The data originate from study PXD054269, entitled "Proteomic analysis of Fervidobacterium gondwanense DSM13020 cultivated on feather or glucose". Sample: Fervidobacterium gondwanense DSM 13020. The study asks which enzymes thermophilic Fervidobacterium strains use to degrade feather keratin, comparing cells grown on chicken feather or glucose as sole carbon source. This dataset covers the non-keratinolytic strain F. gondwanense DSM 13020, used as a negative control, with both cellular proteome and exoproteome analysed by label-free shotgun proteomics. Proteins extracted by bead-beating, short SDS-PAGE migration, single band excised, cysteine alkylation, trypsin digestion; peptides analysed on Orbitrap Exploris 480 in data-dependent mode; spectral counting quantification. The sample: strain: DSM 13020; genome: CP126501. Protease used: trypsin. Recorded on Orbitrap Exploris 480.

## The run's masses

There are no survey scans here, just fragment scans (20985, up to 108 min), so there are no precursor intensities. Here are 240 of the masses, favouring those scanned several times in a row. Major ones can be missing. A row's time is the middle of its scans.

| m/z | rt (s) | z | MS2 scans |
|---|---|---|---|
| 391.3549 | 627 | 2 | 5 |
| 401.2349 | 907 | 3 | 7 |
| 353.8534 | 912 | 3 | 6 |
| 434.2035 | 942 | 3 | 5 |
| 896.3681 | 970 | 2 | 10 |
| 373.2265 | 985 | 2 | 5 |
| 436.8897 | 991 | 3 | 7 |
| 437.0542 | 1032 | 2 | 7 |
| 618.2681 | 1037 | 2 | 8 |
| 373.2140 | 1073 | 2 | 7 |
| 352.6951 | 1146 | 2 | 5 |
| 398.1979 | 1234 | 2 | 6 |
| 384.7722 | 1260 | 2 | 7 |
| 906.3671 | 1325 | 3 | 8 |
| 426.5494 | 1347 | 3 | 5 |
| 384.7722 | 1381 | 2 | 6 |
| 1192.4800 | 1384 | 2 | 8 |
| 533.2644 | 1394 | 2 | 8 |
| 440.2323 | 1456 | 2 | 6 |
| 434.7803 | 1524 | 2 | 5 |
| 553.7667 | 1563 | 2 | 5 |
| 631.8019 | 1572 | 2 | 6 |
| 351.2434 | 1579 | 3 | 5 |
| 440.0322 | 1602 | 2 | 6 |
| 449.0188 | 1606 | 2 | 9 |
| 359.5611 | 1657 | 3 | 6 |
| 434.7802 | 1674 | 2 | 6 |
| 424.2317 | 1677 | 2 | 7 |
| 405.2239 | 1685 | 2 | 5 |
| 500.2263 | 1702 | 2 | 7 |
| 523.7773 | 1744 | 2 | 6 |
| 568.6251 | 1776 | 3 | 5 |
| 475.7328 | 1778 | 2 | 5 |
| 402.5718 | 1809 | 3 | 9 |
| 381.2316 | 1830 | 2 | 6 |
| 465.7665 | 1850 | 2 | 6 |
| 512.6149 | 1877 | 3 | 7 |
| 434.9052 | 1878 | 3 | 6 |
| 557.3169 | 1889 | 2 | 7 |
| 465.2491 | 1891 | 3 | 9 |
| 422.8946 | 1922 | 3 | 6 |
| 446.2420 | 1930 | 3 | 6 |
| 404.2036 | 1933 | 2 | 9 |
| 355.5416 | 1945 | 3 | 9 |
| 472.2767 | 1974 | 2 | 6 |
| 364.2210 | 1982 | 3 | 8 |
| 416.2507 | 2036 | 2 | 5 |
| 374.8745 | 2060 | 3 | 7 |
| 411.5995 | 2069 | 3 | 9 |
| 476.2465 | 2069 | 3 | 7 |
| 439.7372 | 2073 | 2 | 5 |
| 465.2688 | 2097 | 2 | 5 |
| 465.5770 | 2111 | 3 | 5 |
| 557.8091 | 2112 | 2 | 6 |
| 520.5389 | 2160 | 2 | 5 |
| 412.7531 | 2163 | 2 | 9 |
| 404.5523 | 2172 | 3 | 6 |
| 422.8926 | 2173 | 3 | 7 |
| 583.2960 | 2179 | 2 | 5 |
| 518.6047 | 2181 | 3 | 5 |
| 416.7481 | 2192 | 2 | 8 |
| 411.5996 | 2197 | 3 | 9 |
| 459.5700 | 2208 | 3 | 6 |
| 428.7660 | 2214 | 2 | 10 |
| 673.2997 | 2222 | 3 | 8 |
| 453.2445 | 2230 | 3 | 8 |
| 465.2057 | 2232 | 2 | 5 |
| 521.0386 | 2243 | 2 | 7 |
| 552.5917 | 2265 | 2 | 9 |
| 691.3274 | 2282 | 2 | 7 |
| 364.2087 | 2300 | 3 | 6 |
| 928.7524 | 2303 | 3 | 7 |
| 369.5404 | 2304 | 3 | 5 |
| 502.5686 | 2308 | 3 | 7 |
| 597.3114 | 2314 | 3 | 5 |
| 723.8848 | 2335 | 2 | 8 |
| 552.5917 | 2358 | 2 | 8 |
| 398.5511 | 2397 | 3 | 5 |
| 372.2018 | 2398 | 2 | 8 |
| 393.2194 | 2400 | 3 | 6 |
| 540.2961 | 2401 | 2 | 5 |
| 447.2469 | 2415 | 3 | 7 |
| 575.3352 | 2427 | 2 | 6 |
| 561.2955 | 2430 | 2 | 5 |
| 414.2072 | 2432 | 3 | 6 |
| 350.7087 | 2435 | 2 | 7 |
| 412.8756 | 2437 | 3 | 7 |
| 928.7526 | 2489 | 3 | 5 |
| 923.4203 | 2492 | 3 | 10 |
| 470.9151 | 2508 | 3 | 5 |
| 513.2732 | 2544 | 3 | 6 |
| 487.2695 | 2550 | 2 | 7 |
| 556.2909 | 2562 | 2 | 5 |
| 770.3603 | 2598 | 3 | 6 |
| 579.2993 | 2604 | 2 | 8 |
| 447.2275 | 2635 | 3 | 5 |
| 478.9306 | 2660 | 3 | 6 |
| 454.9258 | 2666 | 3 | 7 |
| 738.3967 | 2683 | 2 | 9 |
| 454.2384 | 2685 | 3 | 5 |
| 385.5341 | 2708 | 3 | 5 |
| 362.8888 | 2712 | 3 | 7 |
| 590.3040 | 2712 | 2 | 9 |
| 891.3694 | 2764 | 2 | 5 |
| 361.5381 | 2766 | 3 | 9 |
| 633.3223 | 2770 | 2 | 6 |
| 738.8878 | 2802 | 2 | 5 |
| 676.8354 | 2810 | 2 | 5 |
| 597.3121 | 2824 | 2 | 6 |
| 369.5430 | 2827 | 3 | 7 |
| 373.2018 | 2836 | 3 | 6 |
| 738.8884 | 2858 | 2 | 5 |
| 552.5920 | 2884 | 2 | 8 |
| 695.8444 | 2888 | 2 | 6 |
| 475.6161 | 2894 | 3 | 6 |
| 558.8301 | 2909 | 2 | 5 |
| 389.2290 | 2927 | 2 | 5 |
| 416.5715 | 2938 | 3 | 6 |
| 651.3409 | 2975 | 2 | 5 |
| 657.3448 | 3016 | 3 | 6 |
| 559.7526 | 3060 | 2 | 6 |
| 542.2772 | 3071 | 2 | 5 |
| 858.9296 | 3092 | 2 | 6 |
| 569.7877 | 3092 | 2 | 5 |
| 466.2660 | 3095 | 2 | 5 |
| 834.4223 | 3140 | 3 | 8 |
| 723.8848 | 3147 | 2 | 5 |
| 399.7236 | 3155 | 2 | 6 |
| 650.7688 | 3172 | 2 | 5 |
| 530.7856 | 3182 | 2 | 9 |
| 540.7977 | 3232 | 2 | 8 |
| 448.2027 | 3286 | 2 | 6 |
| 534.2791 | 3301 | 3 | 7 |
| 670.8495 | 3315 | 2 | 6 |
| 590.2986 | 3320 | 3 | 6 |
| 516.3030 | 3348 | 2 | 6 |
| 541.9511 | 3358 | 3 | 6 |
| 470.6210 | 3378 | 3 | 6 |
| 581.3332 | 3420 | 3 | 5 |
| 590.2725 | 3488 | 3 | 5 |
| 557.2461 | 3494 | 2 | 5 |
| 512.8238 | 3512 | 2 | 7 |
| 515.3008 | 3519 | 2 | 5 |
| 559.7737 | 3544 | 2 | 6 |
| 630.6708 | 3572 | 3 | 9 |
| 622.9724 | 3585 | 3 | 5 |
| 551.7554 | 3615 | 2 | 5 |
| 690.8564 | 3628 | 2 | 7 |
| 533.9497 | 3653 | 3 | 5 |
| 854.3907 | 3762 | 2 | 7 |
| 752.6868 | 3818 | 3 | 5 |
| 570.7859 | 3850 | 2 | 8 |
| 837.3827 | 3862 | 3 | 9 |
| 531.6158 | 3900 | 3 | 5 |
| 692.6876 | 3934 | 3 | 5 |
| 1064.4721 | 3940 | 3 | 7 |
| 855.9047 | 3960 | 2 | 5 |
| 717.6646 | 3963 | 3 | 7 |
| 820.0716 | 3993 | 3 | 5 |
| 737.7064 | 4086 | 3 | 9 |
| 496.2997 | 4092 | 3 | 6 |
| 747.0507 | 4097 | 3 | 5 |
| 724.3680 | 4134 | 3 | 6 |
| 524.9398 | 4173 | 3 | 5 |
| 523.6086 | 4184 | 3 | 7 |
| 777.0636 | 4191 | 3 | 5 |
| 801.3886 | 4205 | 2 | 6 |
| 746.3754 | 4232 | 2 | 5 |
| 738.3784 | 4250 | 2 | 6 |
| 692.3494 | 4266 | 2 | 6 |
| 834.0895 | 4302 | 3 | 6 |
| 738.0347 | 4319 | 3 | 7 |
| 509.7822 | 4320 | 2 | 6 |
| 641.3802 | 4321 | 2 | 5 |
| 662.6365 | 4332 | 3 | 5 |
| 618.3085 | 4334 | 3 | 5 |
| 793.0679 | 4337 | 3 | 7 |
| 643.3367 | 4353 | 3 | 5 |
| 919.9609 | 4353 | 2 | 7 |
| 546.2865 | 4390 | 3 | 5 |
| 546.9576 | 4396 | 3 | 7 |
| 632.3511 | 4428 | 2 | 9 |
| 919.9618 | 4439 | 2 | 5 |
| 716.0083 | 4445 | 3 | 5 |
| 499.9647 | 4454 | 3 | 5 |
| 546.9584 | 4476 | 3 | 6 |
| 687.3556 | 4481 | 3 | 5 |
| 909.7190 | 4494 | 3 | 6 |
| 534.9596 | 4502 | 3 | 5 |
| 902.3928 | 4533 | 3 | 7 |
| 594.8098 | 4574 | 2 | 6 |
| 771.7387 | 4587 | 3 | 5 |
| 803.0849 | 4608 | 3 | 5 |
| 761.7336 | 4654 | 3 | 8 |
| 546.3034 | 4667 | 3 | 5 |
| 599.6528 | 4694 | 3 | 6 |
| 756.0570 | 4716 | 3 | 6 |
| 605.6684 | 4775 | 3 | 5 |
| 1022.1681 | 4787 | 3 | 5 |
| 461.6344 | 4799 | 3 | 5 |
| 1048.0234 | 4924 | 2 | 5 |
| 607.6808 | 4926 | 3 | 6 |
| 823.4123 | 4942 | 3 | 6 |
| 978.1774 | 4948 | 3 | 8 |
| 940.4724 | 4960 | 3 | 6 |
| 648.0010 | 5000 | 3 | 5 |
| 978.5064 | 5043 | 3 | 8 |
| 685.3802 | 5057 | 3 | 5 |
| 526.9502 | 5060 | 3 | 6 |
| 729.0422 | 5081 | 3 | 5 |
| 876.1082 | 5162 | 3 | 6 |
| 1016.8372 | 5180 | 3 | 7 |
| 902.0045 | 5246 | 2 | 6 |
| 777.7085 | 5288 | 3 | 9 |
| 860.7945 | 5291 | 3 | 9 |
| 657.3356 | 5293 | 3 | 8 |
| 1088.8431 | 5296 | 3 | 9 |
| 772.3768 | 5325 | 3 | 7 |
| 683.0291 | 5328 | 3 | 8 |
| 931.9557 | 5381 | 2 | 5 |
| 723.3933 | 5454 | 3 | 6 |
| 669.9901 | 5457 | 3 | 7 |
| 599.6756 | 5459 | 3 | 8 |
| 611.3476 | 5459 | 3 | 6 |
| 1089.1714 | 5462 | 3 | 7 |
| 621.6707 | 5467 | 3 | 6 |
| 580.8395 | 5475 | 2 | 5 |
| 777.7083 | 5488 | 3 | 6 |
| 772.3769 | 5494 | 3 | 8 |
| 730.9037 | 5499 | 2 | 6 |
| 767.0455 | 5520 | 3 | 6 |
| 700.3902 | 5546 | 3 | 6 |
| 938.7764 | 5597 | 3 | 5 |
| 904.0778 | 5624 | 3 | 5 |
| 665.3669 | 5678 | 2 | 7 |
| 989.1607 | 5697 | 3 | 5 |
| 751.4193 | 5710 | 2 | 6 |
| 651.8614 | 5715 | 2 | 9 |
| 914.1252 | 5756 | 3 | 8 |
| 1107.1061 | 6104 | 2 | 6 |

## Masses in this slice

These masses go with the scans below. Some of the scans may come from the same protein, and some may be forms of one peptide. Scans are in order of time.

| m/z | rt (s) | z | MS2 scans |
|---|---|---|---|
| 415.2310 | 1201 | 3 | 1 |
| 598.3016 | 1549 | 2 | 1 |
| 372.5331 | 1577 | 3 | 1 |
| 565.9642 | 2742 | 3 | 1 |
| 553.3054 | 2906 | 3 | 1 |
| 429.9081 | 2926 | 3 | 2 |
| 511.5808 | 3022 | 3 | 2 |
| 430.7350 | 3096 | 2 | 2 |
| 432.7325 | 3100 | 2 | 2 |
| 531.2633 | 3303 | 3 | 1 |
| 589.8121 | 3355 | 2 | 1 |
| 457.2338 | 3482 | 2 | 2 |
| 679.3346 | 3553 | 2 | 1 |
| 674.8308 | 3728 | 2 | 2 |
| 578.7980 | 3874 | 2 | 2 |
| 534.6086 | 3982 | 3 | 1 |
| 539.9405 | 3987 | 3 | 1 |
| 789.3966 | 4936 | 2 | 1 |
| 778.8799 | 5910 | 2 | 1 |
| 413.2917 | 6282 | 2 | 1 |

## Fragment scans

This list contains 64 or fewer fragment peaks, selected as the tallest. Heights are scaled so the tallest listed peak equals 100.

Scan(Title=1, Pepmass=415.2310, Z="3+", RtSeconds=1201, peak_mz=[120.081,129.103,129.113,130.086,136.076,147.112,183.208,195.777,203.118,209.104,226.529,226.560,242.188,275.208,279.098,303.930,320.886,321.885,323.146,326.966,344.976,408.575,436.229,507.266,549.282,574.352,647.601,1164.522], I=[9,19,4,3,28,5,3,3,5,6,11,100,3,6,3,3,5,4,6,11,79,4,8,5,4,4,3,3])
Possible peptides:
* AHNLAYDAIKK	very strong, 99%
Protein: Beta-glucosidase/6-phospho-beta-glucosidase/beta-galactosidase (SAMN02745226_00405, A0A1M7S144)
Matched peaks: 136.076 immonium Y; 129.103 y1-18; 436.229 b4; 323.146 b3; 209.104 b2; 275.208 y2; 507.266 b5; 147.112 y1; 549.282 b10^2; 574.352 y5; 130.086 y1-17

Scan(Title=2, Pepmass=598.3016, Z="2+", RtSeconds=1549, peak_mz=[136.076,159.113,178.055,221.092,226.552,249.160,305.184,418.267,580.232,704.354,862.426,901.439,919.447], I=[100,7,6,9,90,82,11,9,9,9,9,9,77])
Possible peptides:
* LYGGTGNDIASK	strong, 90%
Protein: Fibronectin type-III domain-containing protein (SAMN02745226_00399, A0A1M7S0G3)
Matched peaks: 136.076 immonium Y; 249.160 a2; 919.447 y10; 305.184 y3; 862.426 y9; 704.354 y7; 901.439 y10-18; 221.092 YG internal; 418.267 y4

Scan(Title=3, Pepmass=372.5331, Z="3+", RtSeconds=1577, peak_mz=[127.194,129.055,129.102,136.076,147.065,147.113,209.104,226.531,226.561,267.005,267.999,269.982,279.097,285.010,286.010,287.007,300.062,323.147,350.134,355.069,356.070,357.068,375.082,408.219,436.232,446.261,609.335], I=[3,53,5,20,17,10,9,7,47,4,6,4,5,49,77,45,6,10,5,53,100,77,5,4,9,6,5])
Compared with scan 1, the neutral mass is about 128.09 Da lighter. Recurring here: that scan's b2, b3, b4 and y1. Moved by the same mass: scan 1's y5 to 446.261 (y4 here).
Possible peptides:
* AHNLAYDAIK	strong, 90%
Protein: Beta-glucosidase/6-phospho-beta-glucosidase/beta-galactosidase (SAMN02745226_00405, A0A1M7S144)
Matched peaks: 136.076 immonium Y; 147.113 y1; 323.147 b3; 209.104 b2; 436.232 b4; 446.261 y4; 129.102 y1-18

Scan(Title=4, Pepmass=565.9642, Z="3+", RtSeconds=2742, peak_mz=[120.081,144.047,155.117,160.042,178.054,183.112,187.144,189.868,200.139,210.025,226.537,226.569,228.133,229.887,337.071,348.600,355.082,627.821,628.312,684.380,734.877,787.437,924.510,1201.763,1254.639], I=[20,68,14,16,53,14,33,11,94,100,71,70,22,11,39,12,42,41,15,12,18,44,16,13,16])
Possible peptides:
* NITIGSDAHSLNQIGR	strong, 90%
Protein: Histidinol-phosphatase (SAMN02745226_01359, A0A1M7SYF6)
Matched peaks: 200.139 a2; 787.437 y7; 627.821 y12^2; 228.133 b2; 734.877 y14^2; 924.510 y8; 1254.639 y12

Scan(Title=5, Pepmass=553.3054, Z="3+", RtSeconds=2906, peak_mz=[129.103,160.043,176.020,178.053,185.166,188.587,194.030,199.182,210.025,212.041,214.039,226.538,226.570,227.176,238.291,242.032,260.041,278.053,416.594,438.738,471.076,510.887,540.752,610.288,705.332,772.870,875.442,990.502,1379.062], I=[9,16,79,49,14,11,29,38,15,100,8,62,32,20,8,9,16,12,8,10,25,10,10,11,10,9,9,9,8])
Possible peptides:
* IIIVTENGIADEKDK	strong, 90%
Protein: Beta-glucosidase/6-phospho-beta-glucosidase/beta-galactosidase (SAMN02745226_00405, A0A1M7S144)
Matched peaks: 199.182 a2; 227.176 b2; 610.288 y11^2; 705.332 y6; 129.103 y1-18; 875.442 y8

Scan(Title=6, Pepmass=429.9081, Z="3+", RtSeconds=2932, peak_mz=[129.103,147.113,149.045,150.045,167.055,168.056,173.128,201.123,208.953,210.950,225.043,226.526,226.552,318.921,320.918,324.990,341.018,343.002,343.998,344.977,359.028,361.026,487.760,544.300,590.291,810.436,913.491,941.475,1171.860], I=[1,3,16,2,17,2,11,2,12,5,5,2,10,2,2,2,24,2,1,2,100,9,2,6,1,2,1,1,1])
Possible peptides:
* SLIDRLPASGMK	strong, 90%
Protein: Beta-glucosidase/6-phospho-beta-glucosidase/beta-galactosidase (SAMN02745226_00405, A0A1M7S144)
Matched peaks: 173.128 a2; 544.300 y10^2; 147.113 y1; 487.760 y9^2; 201.123 b2; 590.291 y6; 129.103 y1-18

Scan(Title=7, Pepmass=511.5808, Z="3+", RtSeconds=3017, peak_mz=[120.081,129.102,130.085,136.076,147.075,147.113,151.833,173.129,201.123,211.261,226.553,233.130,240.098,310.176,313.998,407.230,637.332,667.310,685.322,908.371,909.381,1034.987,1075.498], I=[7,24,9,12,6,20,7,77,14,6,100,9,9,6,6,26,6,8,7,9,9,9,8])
Possible peptides:
* SIEQFKDYDPYK	very strong, 99%
Protein: Beta-glucosidase/6-phospho-beta-glucosidase/beta-galactosidase (SAMN02745226_00405, A0A1M7S144)
Matched peaks: 173.129 a2; 407.230 y3; 129.102 y1-18; 147.113 y1; 201.123 b2; 136.076 immonium Y; 130.085 y1-17; 667.310 y5-18; 1075.498 y8; 120.081 immonium F; 685.322 y5; 310.176 y2

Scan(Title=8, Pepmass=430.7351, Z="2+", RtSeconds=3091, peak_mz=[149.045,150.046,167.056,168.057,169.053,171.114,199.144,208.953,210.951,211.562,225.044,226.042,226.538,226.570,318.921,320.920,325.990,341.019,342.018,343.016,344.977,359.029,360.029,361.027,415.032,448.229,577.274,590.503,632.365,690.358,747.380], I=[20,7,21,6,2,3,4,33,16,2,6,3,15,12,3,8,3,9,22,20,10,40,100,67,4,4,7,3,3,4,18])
Possible peptides:
* IGIEWSR	strong, 90%
Protein: Beta-glucosidase/6-phospho-beta-glucosidase/beta-galactosidase (SAMN02745226_00405, A0A1M7S144)
Matched peaks: 747.380 y6; 577.274 y4; 448.229 y3; 690.358 y5; 171.114 b2

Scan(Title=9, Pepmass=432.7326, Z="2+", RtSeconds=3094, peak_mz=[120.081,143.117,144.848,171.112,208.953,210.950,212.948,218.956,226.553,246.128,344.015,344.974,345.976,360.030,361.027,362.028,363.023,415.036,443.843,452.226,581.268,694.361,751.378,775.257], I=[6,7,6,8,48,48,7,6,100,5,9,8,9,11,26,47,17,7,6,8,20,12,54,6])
Relative to scan 8, the neutral mass is about 4.00 Da heavier. The peaks in common include scan 8's b2. Moved by the same mass: scan 8's y3 to 452.226, y4 to 581.268, y5 to 694.361, y6 to 751.378.
Possible peptides:
* IGIEW(+3.99)SR	strong, 85%
Protein: Beta-glucosidase/6-phospho-beta-glucosidase/beta-galactosidase (SAMN02745226_00405, A0A1M7S144)
Matched peaks: 751.378 y6; 581.268 y4; 694.361 y5; 171.112 b2; 452.226 y3; 143.117 a2

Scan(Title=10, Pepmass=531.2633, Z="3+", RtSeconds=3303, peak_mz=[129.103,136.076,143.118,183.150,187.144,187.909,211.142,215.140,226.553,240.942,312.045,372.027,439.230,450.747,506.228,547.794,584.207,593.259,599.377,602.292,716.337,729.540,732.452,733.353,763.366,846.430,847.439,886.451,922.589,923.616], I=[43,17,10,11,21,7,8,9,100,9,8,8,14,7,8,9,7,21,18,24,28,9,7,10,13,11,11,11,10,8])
Possible peptides:
* DKADYIGINYYTR	very strong, 99%
Protein: Beta-glucosidase/6-phospho-beta-glucosidase/beta-galactosidase (SAMN02745226_00405, A0A1M7S144)
Matched peaks: 716.337 y5; 602.292 y4; 593.259 b5; 136.076 immonium Y; 439.230 y3; 763.366 b7; 886.451 y7

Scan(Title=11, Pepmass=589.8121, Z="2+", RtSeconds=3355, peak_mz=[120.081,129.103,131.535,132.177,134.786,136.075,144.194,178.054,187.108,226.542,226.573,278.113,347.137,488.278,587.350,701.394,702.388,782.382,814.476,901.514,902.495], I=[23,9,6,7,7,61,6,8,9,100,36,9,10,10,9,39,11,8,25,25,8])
Possible peptides:
* GGYSINVELAR	very strong, 99%
Protein: Alkaline phosphatase (SAMN02745226_00303, A0A1M7RXQ4)
Matched peaks: 136.075 immonium Y; 701.394 y6; 814.476 y7; 901.514 y8; 347.137 b4-18; 488.278 y4; 278.113 b3; 587.350 y5

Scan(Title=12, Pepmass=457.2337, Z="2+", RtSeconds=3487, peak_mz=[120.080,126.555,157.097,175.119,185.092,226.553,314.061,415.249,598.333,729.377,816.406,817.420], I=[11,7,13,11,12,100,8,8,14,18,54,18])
Possible peptides:
* PSMYIFR	very strong, 99%
Protein: Beta-glucosidase/6-phospho-beta-glucosidase/beta-galactosidase (SAMN02745226_00405, A0A1M7S144)
Matched peaks: 816.406 y6; 729.377 y5; 598.333 y4; 157.097 a2; 185.092 b2; 120.080 immonium F; 175.119 y1

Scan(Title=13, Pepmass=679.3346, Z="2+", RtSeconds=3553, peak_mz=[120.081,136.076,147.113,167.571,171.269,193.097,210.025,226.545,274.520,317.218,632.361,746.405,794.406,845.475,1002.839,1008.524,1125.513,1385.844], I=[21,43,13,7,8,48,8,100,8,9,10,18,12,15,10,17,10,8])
Possible peptides:
* GYEYVNSIDGLK	very strong, 98%
Protein: Alkaline phosphatase (SAMN02745226_00303, A0A1M7RXQ4)
Matched peaks: 193.097 a2; 136.076 immonium Y; 746.405 y7; 1008.524 y9; 845.475 y8; 147.113 y1; 632.361 y6; 317.218 y3

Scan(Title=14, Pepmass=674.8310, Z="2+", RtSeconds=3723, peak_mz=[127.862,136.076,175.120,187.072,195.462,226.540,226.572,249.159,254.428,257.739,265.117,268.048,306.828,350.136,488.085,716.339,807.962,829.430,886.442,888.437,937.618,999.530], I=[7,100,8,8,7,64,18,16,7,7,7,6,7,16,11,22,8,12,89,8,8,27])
Relative to scan 10, the neutral mass is about 243.12 Da lighter. The peaks in common include that scan's y5 and y7. Moved by the same mass: scan 10's b5 to 350.136 (b3 here).
Possible peptides:
* ADYIGINYYTR	very strong, 99%
Protein: Beta-glucosidase/6-phospho-beta-glucosidase/beta-galactosidase (SAMN02745226_00405, A0A1M7S144)
Matched peaks: 136.076 immonium Y; 886.442 y7; 999.530 y8; 716.339 y5; 350.136 b3; 829.430 y6; 175.120 y1; 187.072 b2

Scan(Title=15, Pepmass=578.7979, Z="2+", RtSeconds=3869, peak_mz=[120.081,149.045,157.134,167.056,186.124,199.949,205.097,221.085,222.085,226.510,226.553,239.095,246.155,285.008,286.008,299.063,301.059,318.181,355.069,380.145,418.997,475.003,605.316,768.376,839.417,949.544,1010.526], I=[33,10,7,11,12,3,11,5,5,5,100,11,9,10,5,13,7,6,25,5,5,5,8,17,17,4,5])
Possible peptides:
* FGLAYTDLEK	strong, 90%
Protein: Beta-glucosidase/6-phospho-beta-glucosidase/beta-galactosidase (SAMN02745226_00405, A0A1M7S144)
Matched peaks: 120.081 immonium F; 768.376 y6; 839.417 y7; 205.097 b2; 605.316 y5; 318.181 b3; 380.145 YTD internal

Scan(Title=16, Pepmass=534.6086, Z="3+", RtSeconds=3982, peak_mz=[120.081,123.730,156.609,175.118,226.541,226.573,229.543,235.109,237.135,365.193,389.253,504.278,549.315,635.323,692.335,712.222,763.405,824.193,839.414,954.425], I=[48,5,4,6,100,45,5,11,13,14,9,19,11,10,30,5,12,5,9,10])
Possible peptides:
* VHQLAVDFGMDTLR	very strong, 99%
Protein: Beta-glucosidase/6-phospho-beta-glucosidase/beta-galactosidase (SAMN02745226_00405, A0A1M7S144)
Matched peaks: 120.081 immonium F; 692.335 y6; 504.278 y4; 365.193 b3; 237.135 b2; 763.405 b7; 549.315 b5; 635.323 y5; 954.425 y8; 389.253 y3; 839.414 y7; 175.118 y1

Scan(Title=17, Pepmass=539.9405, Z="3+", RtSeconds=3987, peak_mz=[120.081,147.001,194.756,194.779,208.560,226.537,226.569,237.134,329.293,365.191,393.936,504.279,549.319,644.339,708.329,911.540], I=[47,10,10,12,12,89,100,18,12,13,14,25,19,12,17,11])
Against scan 16, this peptide measures about 16.00 Da heavier. Recurring here: that scan's b2, b3, b5 and y4. Shifted by that mass: that scan's y6 to 708.329.
Possible peptides:
* VHQLAVDFGM(+15.99)DTLR	strong, 90%
Protein: Beta-glucosidase/6-phospho-beta-glucosidase/beta-galactosidase (SAMN02745226_00405, A0A1M7S144)
Matched peaks: 120.081 immonium F; 504.279 y4; 549.319 b5; 237.134 b2; 708.329 y6; 365.191 b3; 644.339 y6-64

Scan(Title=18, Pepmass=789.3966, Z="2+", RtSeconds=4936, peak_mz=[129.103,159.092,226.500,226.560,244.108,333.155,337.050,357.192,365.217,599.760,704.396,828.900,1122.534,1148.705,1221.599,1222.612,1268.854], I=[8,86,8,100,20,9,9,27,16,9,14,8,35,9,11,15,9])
Possible peptides:
* LGWVSDDTPIEFAK	strong, 90%
Protein: Beta-glucosidase/6-phospho-beta-glucosidase/beta-galactosidase (SAMN02745226_00405, A0A1M7S144)
Matched peaks: 159.092 immonium W; 1122.534 y10; 357.192 b3; 244.108 GW internal; 365.217 y3; 1222.612 y11 13C; 704.396 y6; 1221.599 y11; 129.103 y1-18

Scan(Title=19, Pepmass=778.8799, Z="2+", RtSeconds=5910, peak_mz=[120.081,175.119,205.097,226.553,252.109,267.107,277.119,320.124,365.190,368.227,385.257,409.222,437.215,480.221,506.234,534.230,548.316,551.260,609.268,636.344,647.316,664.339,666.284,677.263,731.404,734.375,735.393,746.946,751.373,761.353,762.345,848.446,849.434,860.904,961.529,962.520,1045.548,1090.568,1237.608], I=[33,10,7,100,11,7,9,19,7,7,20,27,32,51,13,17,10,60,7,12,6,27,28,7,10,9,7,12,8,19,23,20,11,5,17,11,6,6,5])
Possible peptides:
* FGDFELNWYPLR	very strong, 99%
Protein: Beta-glucosidase/6-phospho-beta-glucosidase/beta-galactosidase (SAMN02745226_00405, A0A1M7S144)
Matched peaks: 120.081 immonium F; 385.257 y3; 848.446 y6; 320.124 b3; 961.529 y7; 548.316 y4; 175.119 y1; 368.227 y3-17; 205.097 b2; 1090.568 y8

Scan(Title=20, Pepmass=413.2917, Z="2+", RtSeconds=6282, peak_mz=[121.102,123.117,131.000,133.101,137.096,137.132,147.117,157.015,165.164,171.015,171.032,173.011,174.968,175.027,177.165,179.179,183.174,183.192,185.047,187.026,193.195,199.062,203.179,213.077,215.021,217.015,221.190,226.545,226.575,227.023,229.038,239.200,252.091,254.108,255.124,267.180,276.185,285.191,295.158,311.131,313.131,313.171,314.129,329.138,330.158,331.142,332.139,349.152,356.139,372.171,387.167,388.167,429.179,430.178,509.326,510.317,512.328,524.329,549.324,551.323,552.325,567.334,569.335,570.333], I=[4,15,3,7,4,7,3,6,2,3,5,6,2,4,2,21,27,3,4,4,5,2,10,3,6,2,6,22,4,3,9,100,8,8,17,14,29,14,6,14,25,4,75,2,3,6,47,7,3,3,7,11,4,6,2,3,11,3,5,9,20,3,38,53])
Possible peptides: not identified

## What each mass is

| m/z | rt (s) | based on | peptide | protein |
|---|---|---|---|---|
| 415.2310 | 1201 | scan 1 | AHNLAYDAIKK | Beta-glucosidase/6-phospho-beta-glucosidase/beta-galactosidase (A0A1M7S144) |
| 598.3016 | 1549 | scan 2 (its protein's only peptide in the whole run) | LYGGTGNDIASK | Fibronectin type-III domain-containing protein (A0A1M7S0G3) (rests on one peptide) |
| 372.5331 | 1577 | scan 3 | AHNLAYDAIK | Beta-glucosidase/6-phospho-beta-glucosidase/beta-galactosidase (A0A1M7S144) |
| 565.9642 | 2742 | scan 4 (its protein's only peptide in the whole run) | NITIGSDAHSLNQIGR | Histidinol-phosphatase (A0A1M7SYF6) (rests on one peptide) |
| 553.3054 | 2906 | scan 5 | IIIVTENGIADEKDK | Beta-glucosidase/6-phospho-beta-glucosidase/beta-galactosidase (A0A1M7S144) |
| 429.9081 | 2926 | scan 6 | SLIDRLPASGMK | Beta-glucosidase/6-phospho-beta-glucosidase/beta-galactosidase (A0A1M7S144) |
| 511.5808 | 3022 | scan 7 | SIEQFKDYDPYK | Beta-glucosidase/6-phospho-beta-glucosidase/beta-galactosidase (A0A1M7S144) |
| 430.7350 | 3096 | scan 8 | IGIEWSR | Beta-glucosidase/6-phospho-beta-glucosidase/beta-galactosidase (A0A1M7S144) |
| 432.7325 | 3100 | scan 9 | IGIEW(+3.99)SR | Beta-glucosidase/6-phospho-beta-glucosidase/beta-galactosidase (A0A1M7S144) |
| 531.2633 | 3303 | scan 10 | DKADYIGINYYTR | Beta-glucosidase/6-phospho-beta-glucosidase/beta-galactosidase (A0A1M7S144) |
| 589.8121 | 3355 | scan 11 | GGYSINVELAR | Alkaline phosphatase (A0A1M7RXQ4) |
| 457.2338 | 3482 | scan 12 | PSMYIFR | Beta-glucosidase/6-phospho-beta-glucosidase/beta-galactosidase (A0A1M7S144) |
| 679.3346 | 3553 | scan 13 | GYEYVNSIDGLK | Alkaline phosphatase (A0A1M7RXQ4) |
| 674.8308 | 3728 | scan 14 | ADYIGINYYTR | Beta-glucosidase/6-phospho-beta-glucosidase/beta-galactosidase (A0A1M7S144) |
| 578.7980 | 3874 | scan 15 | FGLAYTDLEK | Beta-glucosidase/6-phospho-beta-glucosidase/beta-galactosidase (A0A1M7S144) |
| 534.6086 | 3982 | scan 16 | VHQLAVDFGMDTLR | Beta-glucosidase/6-phospho-beta-glucosidase/beta-galactosidase (A0A1M7S144) |
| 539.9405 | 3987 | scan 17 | VHQLAVDFGM(+15.99)DTLR | Beta-glucosidase/6-phospho-beta-glucosidase/beta-galactosidase (A0A1M7S144) |
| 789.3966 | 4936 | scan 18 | LGWVSDDTPIEFAK | Beta-glucosidase/6-phospho-beta-glucosidase/beta-galactosidase (A0A1M7S144) |
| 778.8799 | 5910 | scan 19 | FGDFELNWYPLR | Beta-glucosidase/6-phospho-beta-glucosidase/beta-galactosidase (A0A1M7S144) |
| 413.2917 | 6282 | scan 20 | unknown | - |

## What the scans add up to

- Scans 1, 3, 5, 6, 7, 8, 9, 10, 12, 14, 15, 16, 17, 18 and 19: 13 peptides of Beta-glucosidase/6-phospho-beta-glucosidase/beta-galactosidase (SAMN02745226_00405, A0A1M7S144). These scans cover residues 67-87, 160-173, 230-240, 283-319, 363-377, 422-431, 438-444 and 451-462 of its 466 residues.
- Scans 11 and 13: 2 peptides of Alkaline phosphatase (SAMN02745226_00303, A0A1M7RXQ4). These scans cover residues 187-198 and 308-318 of its 437 residues.